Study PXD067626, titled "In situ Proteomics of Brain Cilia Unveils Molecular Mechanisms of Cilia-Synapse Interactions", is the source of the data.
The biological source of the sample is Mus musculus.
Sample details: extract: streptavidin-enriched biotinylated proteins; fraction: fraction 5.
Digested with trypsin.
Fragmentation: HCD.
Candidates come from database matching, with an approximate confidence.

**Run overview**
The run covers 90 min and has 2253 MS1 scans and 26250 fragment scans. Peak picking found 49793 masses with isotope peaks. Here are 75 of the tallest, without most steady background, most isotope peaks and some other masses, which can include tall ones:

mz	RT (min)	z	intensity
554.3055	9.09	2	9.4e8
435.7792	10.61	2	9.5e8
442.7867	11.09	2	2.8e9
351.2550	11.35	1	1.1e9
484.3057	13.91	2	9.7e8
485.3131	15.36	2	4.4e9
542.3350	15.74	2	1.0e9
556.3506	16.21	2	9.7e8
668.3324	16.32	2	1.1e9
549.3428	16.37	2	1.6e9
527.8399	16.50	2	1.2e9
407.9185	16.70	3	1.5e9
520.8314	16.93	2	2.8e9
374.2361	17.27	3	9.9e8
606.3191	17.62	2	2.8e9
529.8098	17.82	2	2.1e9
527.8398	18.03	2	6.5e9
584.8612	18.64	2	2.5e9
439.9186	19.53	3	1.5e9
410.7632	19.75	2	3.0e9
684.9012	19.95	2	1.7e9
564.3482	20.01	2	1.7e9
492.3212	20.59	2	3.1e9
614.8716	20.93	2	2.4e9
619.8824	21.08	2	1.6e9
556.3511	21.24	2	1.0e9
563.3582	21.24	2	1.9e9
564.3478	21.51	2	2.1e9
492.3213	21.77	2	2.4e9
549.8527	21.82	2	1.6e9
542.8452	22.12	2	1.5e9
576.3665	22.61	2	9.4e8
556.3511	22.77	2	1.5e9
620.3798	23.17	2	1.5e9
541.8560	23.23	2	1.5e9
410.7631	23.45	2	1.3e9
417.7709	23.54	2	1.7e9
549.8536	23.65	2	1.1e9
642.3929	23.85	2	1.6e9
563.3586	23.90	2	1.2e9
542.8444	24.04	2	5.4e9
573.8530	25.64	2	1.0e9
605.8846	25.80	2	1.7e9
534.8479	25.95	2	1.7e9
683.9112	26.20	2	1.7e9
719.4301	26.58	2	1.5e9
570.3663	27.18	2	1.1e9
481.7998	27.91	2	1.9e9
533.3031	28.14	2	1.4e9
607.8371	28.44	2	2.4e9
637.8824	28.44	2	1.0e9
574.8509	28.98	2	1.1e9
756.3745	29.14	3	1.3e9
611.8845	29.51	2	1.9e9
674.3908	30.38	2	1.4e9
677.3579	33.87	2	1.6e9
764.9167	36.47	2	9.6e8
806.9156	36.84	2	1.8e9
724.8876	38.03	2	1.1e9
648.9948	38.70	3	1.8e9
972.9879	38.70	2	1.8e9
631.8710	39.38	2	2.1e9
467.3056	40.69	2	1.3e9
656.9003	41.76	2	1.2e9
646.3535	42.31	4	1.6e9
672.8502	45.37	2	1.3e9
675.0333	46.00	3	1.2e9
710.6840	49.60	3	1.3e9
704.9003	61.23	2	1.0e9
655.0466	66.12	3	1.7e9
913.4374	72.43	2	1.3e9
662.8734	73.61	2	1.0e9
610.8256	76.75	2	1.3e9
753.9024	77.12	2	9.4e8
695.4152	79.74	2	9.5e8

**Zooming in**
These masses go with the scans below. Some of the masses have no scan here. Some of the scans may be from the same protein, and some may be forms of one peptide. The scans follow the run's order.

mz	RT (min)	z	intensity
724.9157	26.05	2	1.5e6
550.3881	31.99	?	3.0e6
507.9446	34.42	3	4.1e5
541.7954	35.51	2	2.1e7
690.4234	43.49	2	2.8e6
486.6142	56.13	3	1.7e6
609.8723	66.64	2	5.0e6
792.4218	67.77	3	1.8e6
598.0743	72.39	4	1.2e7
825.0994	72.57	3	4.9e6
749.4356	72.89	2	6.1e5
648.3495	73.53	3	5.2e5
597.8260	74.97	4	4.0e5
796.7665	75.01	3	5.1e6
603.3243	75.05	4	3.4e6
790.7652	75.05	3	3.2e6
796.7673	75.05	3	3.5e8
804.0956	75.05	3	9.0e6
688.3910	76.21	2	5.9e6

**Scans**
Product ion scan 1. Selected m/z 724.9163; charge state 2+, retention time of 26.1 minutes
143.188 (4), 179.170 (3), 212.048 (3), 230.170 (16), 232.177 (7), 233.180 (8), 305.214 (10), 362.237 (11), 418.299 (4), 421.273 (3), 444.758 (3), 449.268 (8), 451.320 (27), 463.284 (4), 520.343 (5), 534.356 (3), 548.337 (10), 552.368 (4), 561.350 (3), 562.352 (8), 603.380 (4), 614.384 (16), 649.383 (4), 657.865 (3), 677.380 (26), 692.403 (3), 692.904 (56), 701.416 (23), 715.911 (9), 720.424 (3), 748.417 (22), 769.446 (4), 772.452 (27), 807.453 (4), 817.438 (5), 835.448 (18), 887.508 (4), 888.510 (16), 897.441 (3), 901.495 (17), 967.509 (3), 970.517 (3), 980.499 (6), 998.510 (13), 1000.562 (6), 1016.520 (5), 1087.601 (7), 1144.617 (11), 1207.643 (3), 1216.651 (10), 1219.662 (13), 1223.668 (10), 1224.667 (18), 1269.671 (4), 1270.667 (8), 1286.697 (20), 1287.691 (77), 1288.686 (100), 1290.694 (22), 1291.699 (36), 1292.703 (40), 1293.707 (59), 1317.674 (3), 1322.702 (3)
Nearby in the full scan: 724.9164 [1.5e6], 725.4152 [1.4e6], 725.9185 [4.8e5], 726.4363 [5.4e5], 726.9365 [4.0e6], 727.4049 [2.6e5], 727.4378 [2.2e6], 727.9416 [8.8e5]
Possible peptides:
- (tmtpro)-GSVEASYK(tmtpro), 0.99
Source protein: a variant or close relative of Pyruvate kinase PKM (Pkm, P52480)
Explained peaks: 305.214 (intact tag); 362.237 (b1); 421.273 (a2); 449.268 (b2); 451.320 (y1); 520.343 (a3); 548.337 (b3); 614.384 (y2); 649.383 (a4); 677.380 (b4); 701.416 (y3); 715.911 (prec-H2O 2+); 720.424 (a5); 748.417 (b5); 772.452 (y4); 807.453 (a6); 817.438 (b6-H2O); 835.448 (b6); 901.495 (y5); 970.517 (a7); 980.499 (b7-H2O); 998.510 (b7); 1000.562 (y6); 1087.601 (y7)

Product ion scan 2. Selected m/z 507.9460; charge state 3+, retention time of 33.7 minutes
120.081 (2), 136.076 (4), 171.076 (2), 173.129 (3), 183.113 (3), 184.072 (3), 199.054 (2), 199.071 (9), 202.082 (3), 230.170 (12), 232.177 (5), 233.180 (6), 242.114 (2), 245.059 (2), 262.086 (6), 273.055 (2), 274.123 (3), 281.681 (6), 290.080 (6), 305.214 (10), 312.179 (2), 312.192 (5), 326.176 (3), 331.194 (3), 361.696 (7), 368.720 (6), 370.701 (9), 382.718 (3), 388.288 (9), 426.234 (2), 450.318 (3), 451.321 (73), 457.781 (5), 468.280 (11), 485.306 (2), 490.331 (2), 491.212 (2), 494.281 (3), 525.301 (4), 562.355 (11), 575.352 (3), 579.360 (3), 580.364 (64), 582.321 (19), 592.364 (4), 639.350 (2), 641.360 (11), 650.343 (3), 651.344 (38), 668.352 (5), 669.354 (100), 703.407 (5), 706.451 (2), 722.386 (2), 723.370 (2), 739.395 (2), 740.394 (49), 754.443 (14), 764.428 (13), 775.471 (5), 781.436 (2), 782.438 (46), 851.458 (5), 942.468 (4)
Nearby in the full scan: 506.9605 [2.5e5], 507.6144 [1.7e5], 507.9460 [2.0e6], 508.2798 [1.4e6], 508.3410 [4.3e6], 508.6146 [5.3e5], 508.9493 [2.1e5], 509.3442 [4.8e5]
Possible peptides: none found

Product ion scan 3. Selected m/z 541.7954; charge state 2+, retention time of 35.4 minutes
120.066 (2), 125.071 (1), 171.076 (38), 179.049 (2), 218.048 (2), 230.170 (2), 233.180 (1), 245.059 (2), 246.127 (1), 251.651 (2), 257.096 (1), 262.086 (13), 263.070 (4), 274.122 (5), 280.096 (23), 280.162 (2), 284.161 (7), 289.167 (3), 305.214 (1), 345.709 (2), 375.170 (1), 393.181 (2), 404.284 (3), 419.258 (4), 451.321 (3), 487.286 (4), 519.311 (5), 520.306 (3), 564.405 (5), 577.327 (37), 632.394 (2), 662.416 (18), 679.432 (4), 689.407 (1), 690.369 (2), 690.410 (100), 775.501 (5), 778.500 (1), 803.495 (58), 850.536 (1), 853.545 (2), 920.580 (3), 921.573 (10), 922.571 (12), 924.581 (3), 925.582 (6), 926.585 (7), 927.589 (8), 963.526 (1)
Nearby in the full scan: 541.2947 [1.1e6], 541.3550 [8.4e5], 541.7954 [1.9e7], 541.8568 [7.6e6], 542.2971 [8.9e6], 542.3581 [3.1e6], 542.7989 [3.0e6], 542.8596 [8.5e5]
Possible peptides:
- (tmtpro)-NTGIIC(cam)T, 0.99
Source protein: Pyruvate kinase PKM (Pkm, P52480)
Explained peaks: 120.066 (y1); 246.127 (int(IC(cam)-CO)); 262.086 (y2-H2O); 274.122 (int(IC(cam))); 280.096 (y2); 305.214 (intact tag); 375.170 (y3-H2O); 393.181 (y3); 419.258 (b1); 520.306 (b2); 577.327 (b3); 662.416 (a4); 690.410 (b4); 775.501 (a5); 803.495 (b5); 963.526 (b6)

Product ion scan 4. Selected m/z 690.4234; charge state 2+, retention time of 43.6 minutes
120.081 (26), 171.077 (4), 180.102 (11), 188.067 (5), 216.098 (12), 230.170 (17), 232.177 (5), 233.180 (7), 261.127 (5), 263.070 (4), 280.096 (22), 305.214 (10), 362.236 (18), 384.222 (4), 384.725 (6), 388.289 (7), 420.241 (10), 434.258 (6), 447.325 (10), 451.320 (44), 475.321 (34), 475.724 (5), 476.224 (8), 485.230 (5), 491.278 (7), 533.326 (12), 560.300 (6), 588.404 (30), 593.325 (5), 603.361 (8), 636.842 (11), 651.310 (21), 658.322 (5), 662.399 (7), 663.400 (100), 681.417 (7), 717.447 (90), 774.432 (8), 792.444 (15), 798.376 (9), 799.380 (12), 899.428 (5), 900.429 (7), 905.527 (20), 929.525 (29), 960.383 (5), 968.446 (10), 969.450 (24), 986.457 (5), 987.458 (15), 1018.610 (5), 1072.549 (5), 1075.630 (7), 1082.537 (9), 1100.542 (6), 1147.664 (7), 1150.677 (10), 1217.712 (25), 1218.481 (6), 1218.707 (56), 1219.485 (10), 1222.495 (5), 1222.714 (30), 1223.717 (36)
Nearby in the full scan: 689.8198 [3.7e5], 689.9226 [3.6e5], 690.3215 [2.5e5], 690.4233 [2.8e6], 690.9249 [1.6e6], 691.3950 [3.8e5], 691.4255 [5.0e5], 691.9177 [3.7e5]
Possible peptides:
- (tmtpro)-GILEPDK(tmtpro), 0.95
Source protein: SLIT and NTRK-like protein 5 (Slitrk5, Q810B7)
Explained peaks: 305.214 (intact tag); 362.236 (b1); 447.325 (a2); 451.320 (y1); 475.321 (b2); 588.404 (b3); 663.400 (y3); 681.417 (prec-H2O 2+); 717.447 (b4); 774.432 (y4-H2O); 792.444 (y4); 905.527 (y5); 929.525 (b6); 1018.610 (y6)

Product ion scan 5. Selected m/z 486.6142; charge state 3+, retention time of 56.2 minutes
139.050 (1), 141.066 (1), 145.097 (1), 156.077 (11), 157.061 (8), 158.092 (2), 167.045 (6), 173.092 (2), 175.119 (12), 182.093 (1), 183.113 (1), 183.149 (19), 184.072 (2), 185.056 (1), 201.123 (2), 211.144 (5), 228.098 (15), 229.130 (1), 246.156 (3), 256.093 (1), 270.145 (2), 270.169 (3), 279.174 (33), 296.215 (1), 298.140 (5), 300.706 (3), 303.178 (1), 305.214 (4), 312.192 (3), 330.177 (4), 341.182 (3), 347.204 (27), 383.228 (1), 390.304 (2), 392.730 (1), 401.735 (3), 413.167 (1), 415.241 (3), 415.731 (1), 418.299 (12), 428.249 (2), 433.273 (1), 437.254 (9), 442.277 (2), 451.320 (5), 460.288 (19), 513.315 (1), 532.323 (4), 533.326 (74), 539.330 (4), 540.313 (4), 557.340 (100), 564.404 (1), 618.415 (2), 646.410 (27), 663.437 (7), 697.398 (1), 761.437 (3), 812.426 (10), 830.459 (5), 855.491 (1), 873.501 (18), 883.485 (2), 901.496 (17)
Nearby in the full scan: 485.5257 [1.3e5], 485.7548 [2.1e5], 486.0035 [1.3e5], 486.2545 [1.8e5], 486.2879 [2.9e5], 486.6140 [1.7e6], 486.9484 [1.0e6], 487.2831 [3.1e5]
Possible peptides:
- (tmtpro)-LDIDS(-h2o)APITAR, 0.85
Source protein: Pyruvate kinase PKM (Pkm, P52480)
Explained peaks: 141.066 (int(S(-h2o)A)); 145.097 (int(TA-CO)); 157.061 (int(DS(-h2o)-CO)); 158.092 (y1-NH3); 167.045 (int(DS(-h2o)-H2O)); 173.092 (int(TA)); 175.119 (y1); 183.149 (int(PI-CO)); 185.056 (int(DS(-h2o))); 211.144 (int(PI)); 229.130 (y2-NH3); 246.156 (y2); 256.093 (int(DS(-h2o)A)); 270.169 (y5-H2O 2+); 279.174 (y5 2+); 298.140 (int(IDS(-h2o))); 305.214 (intact tag); 312.192 (int(PIT)); 330.177 (y3-NH3); 347.204 (y3); 383.228 (int(APIT)); 390.304 (a1); 413.167 (int(DIDS(-h2o))); 418.299 (b1); 442.277 (y4-H2O); 460.288 (y4); 533.326 (b2); 539.330 (y5-H2O); 540.313 (y5-NH3); 557.340 (y5); 618.415 (a3); 646.410 (b3); 697.398 (y7); 761.437 (b4); 812.426 (y8); 830.459 (b5); 873.501 (a6); 883.485 (b6-H2O); 901.496 (b6)

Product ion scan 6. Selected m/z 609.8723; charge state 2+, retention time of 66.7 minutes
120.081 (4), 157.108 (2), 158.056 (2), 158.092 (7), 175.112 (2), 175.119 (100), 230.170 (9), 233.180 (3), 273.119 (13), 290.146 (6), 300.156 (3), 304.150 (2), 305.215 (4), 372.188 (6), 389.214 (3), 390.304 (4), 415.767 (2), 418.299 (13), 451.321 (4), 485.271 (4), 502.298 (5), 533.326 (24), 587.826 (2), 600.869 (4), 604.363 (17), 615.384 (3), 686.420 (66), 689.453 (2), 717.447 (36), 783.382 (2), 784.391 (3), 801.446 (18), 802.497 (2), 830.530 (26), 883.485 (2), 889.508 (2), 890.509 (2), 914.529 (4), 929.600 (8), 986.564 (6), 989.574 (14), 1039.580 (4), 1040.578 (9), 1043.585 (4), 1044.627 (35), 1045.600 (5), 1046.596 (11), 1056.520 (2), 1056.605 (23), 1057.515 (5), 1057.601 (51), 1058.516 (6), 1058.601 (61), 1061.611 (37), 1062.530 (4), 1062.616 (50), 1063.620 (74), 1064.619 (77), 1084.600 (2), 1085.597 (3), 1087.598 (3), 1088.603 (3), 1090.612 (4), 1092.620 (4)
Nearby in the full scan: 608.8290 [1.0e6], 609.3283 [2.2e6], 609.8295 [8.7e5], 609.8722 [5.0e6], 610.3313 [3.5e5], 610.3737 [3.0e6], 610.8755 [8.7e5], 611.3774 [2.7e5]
Possible peptides:
- (tmtpro)-LDALLVDR, 0.70
Explained peaks: 157.108 (y1-H2O); 158.092 (y1-NH3); 175.119 (y1); 273.119 (y2-NH3); 290.146 (y2); 300.156 (int(DAL)); 305.215 (intact tag); 372.188 (y3-NH3); 389.214 (y3); 390.304 (a1); 418.299 (b1); 485.271 (y4-NH3); 502.298 (y4); 533.326 (b2); 600.869 (prec-H2O 2+); 604.363 (b3); 615.384 (y5); 686.420 (y6); 689.453 (a4); 717.447 (b4); 801.446 (y7); 830.530 (b5); 929.600 (b6); 1044.627 (b7)

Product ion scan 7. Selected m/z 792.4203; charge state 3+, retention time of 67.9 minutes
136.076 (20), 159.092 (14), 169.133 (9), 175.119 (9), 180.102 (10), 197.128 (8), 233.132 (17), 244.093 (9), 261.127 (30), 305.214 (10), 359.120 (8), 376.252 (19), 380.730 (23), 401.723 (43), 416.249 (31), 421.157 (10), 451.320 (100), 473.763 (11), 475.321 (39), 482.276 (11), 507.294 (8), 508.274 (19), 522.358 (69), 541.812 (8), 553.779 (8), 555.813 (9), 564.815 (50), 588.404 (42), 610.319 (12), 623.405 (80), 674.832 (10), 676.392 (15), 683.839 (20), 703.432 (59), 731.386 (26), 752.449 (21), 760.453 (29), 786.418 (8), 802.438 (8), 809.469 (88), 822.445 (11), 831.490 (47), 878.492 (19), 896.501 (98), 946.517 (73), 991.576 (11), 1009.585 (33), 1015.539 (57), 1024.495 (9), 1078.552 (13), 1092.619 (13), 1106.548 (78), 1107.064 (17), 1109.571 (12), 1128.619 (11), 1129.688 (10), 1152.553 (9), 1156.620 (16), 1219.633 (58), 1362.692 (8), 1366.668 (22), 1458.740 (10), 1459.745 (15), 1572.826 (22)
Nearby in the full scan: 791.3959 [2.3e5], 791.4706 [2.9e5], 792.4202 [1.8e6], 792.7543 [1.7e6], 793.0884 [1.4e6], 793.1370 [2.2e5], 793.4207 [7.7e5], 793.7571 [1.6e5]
Possible peptides:
- (tmtpro)-AVLDGADC(cam)IM(ox)LSGETAK(tmtpro), 0.99
Source protein: Pyruvate kinase PKM (Pkm, P52480) (or a close relative)
Explained peaks: 233.132 (int(IM(ox)-CO)); 244.093 (int(DGA)); 261.127 (int(IM(ox))); 305.214 (intact tag); 359.120 (int(DGAD)); 376.252 (b1); 421.157 (int(C(cam)IM(ox))); 451.320 (y1); 475.321 (b2); 522.358 (y2); 588.404 (b3); 623.405 (y3); 703.432 (b4); 752.449 (y4); 760.453 (b5); 786.418 (prec-H2O 3+); 809.469 (y5); 831.490 (b6); 878.492 (y6-H2O); 896.501 (y6); 946.517 (b7); 991.576 (y7-H2O); 1009.585 (y7); 1078.552 (a8); 1092.619 (y8-CH4SO); 1106.548 (b8); 1156.620 (y8); 1219.633 (b9); 1366.668 (b10)

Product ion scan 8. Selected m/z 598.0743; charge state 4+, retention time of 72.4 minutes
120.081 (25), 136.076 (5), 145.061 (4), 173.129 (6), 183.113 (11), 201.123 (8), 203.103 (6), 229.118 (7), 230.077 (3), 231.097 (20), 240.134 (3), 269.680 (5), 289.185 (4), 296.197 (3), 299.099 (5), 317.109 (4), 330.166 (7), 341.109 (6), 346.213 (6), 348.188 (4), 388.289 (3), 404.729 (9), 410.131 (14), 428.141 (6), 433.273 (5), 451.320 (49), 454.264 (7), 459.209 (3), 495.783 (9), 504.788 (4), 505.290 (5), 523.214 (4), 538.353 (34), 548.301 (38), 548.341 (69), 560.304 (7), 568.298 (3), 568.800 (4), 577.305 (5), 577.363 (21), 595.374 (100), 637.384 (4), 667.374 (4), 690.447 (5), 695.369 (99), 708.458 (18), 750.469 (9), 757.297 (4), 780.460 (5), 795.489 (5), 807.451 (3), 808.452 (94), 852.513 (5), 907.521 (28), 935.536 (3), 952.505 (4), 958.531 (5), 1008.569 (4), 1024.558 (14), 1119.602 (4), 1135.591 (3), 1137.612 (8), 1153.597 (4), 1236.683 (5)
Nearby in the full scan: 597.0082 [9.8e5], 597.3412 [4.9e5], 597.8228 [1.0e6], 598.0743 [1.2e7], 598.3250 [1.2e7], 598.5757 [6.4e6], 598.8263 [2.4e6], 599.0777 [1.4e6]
Possible peptides:
- (tmtpro)-GADFLVTEVEN(deam)GGSLGSK(tmtpro), 0.98
Source protein: Pyruvate kinase PKM (Pkm, P52480)
Explained peaks: 120.081 (immonium F); 145.061 (int(GS)); 173.129 (int(VT-CO)); 183.113 (int(VT-H2O)); 201.123 (int(VT)); 203.103 (int(TE-CO)); 229.118 (int(EV)); 230.077 (int(N(deam)GG)); 231.097 (int(TE)); 269.680 (y2 2+); 289.185 (y3-H2O 2+); 317.109 (int(N(deam)GGS)); 330.166 (int(VTE)); 433.273 (b2); 451.320 (y1); 459.209 (int(TEVE)); 538.353 (y2); 548.301 (b3); 568.298 (y9-H2O 2+); 568.800 (y9-H2O 2+ 13C); 577.305 (y9 2+); 577.363 (y3-H2O); 595.374 (y3); 667.374 (a4); 690.447 (y4-H2O); 695.369 (b4); 708.458 (y4); 780.460 (a5); 795.489 (y5); 808.452 (b5); 852.513 (y6); 907.521 (b6); 1008.569 (b7); 1024.558 (y8); 1119.602 (b8-H2O); 1135.591 (y9-H2O); 1137.612 (b8); 1153.597 (y9); 1236.683 (b9)

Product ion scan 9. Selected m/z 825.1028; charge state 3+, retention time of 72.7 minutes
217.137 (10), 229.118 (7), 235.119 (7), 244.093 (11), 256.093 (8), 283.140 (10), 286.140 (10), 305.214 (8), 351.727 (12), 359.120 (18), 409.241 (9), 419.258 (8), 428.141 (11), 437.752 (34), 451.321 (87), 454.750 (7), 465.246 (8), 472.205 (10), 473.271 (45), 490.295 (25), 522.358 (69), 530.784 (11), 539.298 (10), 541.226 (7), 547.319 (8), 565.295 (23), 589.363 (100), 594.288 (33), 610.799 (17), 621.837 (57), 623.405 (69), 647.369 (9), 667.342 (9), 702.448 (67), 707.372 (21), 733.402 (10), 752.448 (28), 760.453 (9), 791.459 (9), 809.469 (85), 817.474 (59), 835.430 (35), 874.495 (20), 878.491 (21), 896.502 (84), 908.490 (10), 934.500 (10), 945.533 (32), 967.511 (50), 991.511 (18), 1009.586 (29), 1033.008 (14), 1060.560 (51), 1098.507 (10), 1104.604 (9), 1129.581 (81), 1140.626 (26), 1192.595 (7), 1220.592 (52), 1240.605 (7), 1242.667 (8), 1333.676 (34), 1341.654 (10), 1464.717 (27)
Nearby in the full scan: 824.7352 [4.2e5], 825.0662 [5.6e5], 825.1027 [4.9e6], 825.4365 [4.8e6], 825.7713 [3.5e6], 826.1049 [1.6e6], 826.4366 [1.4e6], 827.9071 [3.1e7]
Compared with scan 7, the neutral mass is about 98.05 Da heavier. The peaks in common include that scan's y1, y2, y3, y4, y5, y6 and y7. Moved by the same mass: scan 7's b10 to 1464.717 (b11 here).
Possible peptides:
- (tmtpro)-NAVLDGADC(cam)IMLSGETAK(tmtpro), 0.99
Source protein: Pyruvate kinase PKM (Pkm, P52480) (or a close relative)
Explained peaks: 229.118 (int(LD)); 244.093 (int(DGA)); 286.140 (int(LDG)); 305.214 (intact tag); 359.120 (int(DGAD)); 419.258 (b1); 451.321 (y1); 473.271 (b2-NH3); 490.295 (b2); 522.358 (y2); 589.363 (b3); 623.405 (y3); 702.448 (b4); 707.372 (y10 2+); 752.448 (y4); 791.459 (y5-H2O); 809.469 (y5); 817.474 (b5); 874.495 (b6); 878.491 (y6-H2O); 896.502 (y6); 945.533 (b7); 1009.586 (y7); 1060.560 (b8); 1140.626 (y8); 1192.595 (a9); 1220.592 (b9); 1333.676 (b10); 1464.717 (b11)

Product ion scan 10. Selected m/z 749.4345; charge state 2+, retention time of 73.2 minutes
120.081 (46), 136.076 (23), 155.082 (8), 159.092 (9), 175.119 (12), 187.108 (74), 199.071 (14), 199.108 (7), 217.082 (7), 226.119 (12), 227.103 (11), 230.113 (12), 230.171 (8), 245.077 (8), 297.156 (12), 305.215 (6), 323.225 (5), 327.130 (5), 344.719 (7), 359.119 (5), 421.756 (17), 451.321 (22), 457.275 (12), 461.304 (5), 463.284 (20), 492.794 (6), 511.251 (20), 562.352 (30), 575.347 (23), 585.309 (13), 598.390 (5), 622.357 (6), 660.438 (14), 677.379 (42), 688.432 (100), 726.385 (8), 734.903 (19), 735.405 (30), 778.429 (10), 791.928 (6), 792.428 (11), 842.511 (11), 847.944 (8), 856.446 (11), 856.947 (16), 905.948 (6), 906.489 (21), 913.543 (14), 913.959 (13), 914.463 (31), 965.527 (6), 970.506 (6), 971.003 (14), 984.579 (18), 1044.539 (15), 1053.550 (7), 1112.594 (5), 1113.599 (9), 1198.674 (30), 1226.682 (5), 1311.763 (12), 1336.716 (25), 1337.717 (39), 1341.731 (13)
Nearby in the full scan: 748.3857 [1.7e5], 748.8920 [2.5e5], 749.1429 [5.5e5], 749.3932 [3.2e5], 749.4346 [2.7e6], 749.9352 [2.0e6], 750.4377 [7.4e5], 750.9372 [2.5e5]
Possible peptides:
- (tmtpro)-GVNLPGAAVDLPA, 0.99
Source protein: Pyruvate kinase PKM (Pkm, P52480)
Explained peaks: 187.108 (y2); 226.119 (int(PGA)); 297.156 (int(PGAA)); 305.215 (intact tag); 461.304 (b2); 511.251 (int(PGAAVD)); 575.347 (b3); 660.438 (a4); 688.432 (b4); 792.428 (y9-H2O); 842.511 (b6); 913.543 (b7); 984.579 (b8); 1198.674 (b10); 1311.763 (b11)

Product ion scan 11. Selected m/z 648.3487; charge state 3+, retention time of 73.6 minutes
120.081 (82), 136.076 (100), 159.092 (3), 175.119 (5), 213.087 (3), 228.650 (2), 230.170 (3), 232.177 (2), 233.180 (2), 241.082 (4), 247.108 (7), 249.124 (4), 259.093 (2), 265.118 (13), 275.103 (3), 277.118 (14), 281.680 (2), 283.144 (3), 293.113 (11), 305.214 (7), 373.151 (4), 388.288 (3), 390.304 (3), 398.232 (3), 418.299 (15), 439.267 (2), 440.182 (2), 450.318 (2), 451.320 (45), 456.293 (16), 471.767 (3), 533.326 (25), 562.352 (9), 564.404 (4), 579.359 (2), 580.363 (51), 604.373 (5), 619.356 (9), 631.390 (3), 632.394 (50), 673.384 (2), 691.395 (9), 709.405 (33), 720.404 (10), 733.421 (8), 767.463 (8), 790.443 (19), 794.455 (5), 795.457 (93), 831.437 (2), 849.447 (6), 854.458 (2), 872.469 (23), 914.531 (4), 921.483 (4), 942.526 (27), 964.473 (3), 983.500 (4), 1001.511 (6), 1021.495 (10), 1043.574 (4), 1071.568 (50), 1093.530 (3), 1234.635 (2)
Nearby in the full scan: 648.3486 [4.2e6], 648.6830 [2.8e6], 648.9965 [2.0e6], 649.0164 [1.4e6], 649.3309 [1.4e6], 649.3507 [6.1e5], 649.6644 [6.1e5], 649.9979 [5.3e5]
Possible peptides:
- (tmtpro)-LDVYFEYEEK(tmtpro), 0.99
Source protein: Sec1 family domain-containing protein 1 (Scfd1, Q8BRF7)
Explained peaks: 120.081 (immonium F); 136.076 (immonium Y); 241.082 (int(EE-H2O)); 249.124 (int(FE-CO)); 259.093 (int(EE)); 265.118 (int(EY-CO)); 275.103 (int(EY-H2O)); 277.118 (int(FE)); 281.680 (y2-H2O 2+); 293.113 (int(EY)); 305.214 (intact tag); 390.304 (a1); 418.299 (b1); 440.182 (int(YFE)); 451.320 (y1); 533.326 (b2); 562.352 (y2-H2O); 580.363 (y2); 632.394 (b3); 691.395 (y3-H2O); 709.405 (y3); 767.463 (a4); 795.457 (b4); 854.458 (y4-H2O); 872.469 (y4); 914.531 (a5); 942.526 (b5); 983.500 (y5-H2O); 1001.511 (y5); 1043.574 (a6); 1071.568 (b6); 1234.635 (b7)

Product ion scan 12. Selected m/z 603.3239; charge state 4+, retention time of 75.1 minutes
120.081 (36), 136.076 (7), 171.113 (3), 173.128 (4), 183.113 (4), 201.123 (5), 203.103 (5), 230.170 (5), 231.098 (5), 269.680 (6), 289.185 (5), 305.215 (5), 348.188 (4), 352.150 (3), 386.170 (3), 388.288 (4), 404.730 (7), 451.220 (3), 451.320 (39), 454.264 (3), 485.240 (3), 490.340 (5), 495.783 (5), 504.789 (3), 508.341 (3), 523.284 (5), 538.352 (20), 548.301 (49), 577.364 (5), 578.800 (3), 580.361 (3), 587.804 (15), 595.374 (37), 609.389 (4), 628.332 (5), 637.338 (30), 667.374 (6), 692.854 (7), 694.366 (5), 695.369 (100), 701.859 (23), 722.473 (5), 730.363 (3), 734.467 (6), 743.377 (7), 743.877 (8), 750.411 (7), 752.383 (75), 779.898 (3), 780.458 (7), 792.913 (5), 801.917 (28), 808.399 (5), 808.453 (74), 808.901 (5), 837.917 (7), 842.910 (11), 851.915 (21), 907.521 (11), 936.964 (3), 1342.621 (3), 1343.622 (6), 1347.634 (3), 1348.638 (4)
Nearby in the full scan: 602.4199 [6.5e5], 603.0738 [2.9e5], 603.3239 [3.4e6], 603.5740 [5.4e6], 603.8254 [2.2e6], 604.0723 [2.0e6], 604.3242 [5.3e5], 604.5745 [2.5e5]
Against scan 8, the neutral mass is about 21.00 Da heavier. The peaks in common include scan 8's b3, b4, b5, b6, y1, y2, y2 2+ and y3. Shifted by that mass, divided by the ion's charge: that scan's y9 2+ to 587.804.
Possible peptides:
- (tmtpro)-GADFLVTEVENGGSLGSK(tmtpro) + a sodium ion in place of a proton (+21.982 Da) (site open), 0.90
Source protein: Pyruvate kinase PKM (Pkm, P52480)
Explained peaks: 120.081 (immonium F); 171.113 (int(LG)); 173.128 (int(VT-CO)); 183.113 (int(VT-H2O)); 201.123 (int(VT)); 203.103 (int(TE-CO)); 231.098 (int(TE)); 269.680 (y2 2+); 289.185 (y3-H2O 2+); 305.215 (intact tag); 451.320 (y1); 538.352 (y2); 548.301 (b3); 577.364 (y3-H2O); 578.800 (y9-H2O 2+); 587.804 (y9 2+); 595.374 (y3); 628.332 (y10-H2O 2+); 637.338 (y10 2+); 667.374 (a4); 692.854 (y11-H2O 2+); 695.369 (b4); 701.859 (y11 2+); 743.377 (y12-H2O 2+); 743.877 (y12-NH3 2+); 752.383 (y12 2+); 780.458 (a5); 792.913 (y13-H2O 2+); 801.917 (y13 2+); 808.453 (b5); 907.521 (b6)

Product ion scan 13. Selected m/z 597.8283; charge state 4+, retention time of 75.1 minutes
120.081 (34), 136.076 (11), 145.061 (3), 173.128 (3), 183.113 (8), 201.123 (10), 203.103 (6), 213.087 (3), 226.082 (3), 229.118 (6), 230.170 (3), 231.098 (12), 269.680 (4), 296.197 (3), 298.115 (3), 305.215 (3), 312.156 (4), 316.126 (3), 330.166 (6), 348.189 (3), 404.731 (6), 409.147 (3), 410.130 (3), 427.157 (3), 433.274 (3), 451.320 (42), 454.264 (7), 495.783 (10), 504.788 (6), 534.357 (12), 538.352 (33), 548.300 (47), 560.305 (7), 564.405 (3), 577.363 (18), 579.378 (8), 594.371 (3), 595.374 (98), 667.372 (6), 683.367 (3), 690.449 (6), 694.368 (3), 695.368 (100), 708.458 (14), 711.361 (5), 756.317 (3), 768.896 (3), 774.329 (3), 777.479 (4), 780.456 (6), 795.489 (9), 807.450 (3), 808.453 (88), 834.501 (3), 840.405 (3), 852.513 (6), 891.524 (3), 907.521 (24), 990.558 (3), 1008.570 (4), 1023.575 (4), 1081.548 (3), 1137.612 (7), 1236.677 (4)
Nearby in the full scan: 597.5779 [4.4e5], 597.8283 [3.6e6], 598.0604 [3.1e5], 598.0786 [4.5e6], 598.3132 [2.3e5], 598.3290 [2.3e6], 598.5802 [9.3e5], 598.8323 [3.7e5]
Against scan 8, this peptide measures about 0.98 Da lighter. Recurring here: that scan's b9, y1, y2, y2 2+, y3, y4, y5 and y6. Shifted by that mass: that scan's y8 to 1023.575.
Possible peptides:
- (tmtpro)-GADFLVTEVENGGSLGSK(tmtpro), 0.99
Source protein: Pyruvate kinase PKM (Pkm, P52480)
Explained peaks: 120.081 (immonium F); 145.061 (int(GS)); 173.128 (int(VT-CO)); 183.113 (int(VT-H2O)); 201.123 (int(VT)); 203.103 (int(TE-CO)); 213.087 (int(TE-H2O)); 229.118 (int(EV)); 231.098 (int(TE)); 269.680 (y2 2+); 305.215 (intact tag); 312.156 (int(VTE-H2O)); 316.126 (int(NGGS)); 330.166 (int(VTE)); 433.274 (b2); 451.320 (y1); 538.352 (y2); 548.300 (b3); 577.363 (y3-H2O); 595.374 (y3); 667.372 (a4); 690.449 (y4-H2O); 695.368 (b4); 708.458 (y4); 777.479 (y5-H2O); 780.456 (a5); 795.489 (y5); 808.453 (b5); 834.501 (y6-H2O); 852.513 (y6); 891.524 (y7-H2O); 907.521 (b6); 990.558 (b7-H2O); 1008.570 (b7); 1023.575 (y8); 1137.612 (b8); 1236.677 (b9)

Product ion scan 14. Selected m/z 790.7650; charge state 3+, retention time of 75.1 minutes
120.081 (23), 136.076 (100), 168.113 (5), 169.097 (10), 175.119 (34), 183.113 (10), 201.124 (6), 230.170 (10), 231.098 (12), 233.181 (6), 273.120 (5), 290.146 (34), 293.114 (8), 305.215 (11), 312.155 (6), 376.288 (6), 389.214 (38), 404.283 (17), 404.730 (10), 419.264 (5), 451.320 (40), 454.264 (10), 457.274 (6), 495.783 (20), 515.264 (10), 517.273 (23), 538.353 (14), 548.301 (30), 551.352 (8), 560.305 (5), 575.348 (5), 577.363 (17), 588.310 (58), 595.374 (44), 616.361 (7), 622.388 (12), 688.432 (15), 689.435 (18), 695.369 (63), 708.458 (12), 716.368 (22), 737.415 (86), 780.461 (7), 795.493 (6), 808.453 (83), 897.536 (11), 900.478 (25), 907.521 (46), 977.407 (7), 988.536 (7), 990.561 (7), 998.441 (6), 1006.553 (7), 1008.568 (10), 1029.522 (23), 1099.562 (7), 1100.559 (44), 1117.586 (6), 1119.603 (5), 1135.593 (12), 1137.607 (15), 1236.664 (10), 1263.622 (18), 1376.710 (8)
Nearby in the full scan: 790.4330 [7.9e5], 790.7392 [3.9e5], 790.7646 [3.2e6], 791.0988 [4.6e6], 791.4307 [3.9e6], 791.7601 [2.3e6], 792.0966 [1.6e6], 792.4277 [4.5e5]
Compared with scan 13, this peptide measures about 18.01 Da lighter. The peaks in common include that scan's b6, b7, b8, y1, y2, y3, y4 and y5.
Possible peptides:
- (tmtpro)-GADFLVTEVE(-h2o)NGGSLGSK(tmtpro), 0.55
- (tmtpro)-GADFLVT(-h2o)EVENGGSLGSK(tmtpro), 0.15
- (tmtpro)-GADFLVTEVENGGS(-h2o)LGSK(tmtpro), 0.10
- (tmtpro)-GADFLVTE(-h2o)VENGGSLGSK(tmtpro), 0.05
Source protein: Pyruvate kinase PKM (Pkm, P52480)
Explained peaks for the leading candidate: 120.081 (immonium F); 305.215 (intact tag); 451.320 (y1); 538.353 (y2); 548.301 (b3); 577.363 (y3-H2O); 595.374 (y3); 695.369 (b4); 708.458 (y4); 780.461 (a5); 795.493 (y5); 808.453 (b5); 907.521 (b6); 990.561 (b7-H2O); 1006.553 (y8-NH3); 1008.568 (b7); 1117.586 (y9-NH3); 1119.603 (b8-H2O); 1137.607 (b8)

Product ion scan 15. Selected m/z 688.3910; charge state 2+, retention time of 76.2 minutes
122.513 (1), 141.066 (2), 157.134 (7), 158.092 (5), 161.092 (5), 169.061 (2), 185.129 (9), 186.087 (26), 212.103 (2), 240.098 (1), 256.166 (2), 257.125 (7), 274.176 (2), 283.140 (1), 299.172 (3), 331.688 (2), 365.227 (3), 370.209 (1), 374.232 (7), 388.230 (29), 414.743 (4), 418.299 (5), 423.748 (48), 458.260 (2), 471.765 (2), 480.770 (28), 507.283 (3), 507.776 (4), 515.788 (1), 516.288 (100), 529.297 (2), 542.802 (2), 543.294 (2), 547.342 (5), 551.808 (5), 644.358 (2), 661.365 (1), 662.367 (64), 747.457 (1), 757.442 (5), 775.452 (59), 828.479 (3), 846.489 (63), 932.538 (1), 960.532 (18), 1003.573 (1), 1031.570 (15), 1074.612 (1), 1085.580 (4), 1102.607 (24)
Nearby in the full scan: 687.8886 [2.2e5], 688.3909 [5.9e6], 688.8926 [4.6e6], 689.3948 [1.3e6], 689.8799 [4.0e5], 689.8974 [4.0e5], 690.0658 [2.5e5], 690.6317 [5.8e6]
Possible peptides:
- (tmtpro)-LEDIANAALAA, 0.99
Source protein: Sec1 family domain-containing protein 1 (Scfd1, Q8BRF7)
Explained peaks: 157.134 (int(IA-CO)); 158.092 (int(AN-CO)); 161.092 (y2); 185.129 (int(IA)); 186.087 (int(AN)); 256.166 (y3-H2O); 257.125 (int(ANA)); 274.176 (y3); 299.172 (int(IAN)); 370.209 (int(IANA)); 418.299 (b1); 547.342 (b2); 644.358 (b3-H2O); 662.367 (b3); 747.457 (a4); 757.442 (b4-H2O); 775.452 (b4); 828.479 (b5-H2O); 846.489 (b5); 932.538 (a6); 960.532 (b6); 1003.573 (a7); 1031.570 (b7); 1074.612 (a8); 1085.580 (b8-NH3); 1102.607 (b8)

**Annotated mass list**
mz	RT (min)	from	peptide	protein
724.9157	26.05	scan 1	(tmtpro)-GSVEASYK(tmtpro)	a variant or close relative of Pkm
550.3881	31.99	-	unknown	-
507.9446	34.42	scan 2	unknown	-
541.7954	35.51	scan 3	(tmtpro)-NTGIIC(cam)T	Pkm
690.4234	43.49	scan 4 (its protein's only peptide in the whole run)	(tmtpro)-GILEPDK(tmtpro)	Slitrk5 (rests on one peptide)
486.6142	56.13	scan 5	(tmtpro)-LDIDS(-h2o)APITAR	Pkm
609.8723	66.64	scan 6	(tmtpro)-LDALLVDR (uncertain)	-
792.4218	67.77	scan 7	(tmtpro)-AVLDGADC(cam)IM(ox)LSGETAK(tmtpro)	Pkm (or a close relative)
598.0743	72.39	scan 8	(tmtpro)-GADFLVTEVEN(deam)GGSLGSK(tmtpro)	Pkm
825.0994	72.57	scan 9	(tmtpro)-NAVLDGADC(cam)IMLSGETAK(tmtpro)	Pkm (or a close relative)
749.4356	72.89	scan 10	(tmtpro)-GVNLPGAAVDLPA	Pkm
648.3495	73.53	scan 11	(tmtpro)-LDVYFEYEEK(tmtpro)	Scfd1
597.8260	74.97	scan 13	(tmtpro)-GADFLVTEVENGGSLGSK(tmtpro)	Pkm
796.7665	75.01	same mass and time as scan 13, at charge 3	(tmtpro)-GADFLVTEVENGGSLGSK(tmtpro)	Pkm
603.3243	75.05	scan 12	(tmtpro)-GADFLVTEVENGGSLGSK(tmtpro) with a sodium ion in place of a proton (+21.982 Da); the site is not settled	Pkm
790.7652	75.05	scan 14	(tmtpro)-GADFLVTEVE(-h2o)NGGSLGSK(tmtpro) (site uncertain)	Pkm
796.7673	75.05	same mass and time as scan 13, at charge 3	(tmtpro)-GADFLVTEVENGGSLGSK(tmtpro)	Pkm
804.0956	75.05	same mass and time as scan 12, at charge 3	(tmtpro)-GADFLVTEVENGGSLGSK(tmtpro) and a sodium ion in place of a proton (+21.982 Da), position not fixed by the fragments	Pkm
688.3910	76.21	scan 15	(tmtpro)-LEDIANAALAA	Scfd1

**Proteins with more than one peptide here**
- Scans 1, 3, 5, 7, 8, 9, 10, 12, 13 and 14: 7 peptides of Pyruvate kinase PKM (Pkm, P52480) or of its close relatives.
- Scans 11 and 15: 2 peptides of Sec1 family domain-containing protein 1 (Scfd1, Q8BRF7). These scans cover residues 124-134 and 415-424 of its 639 residues.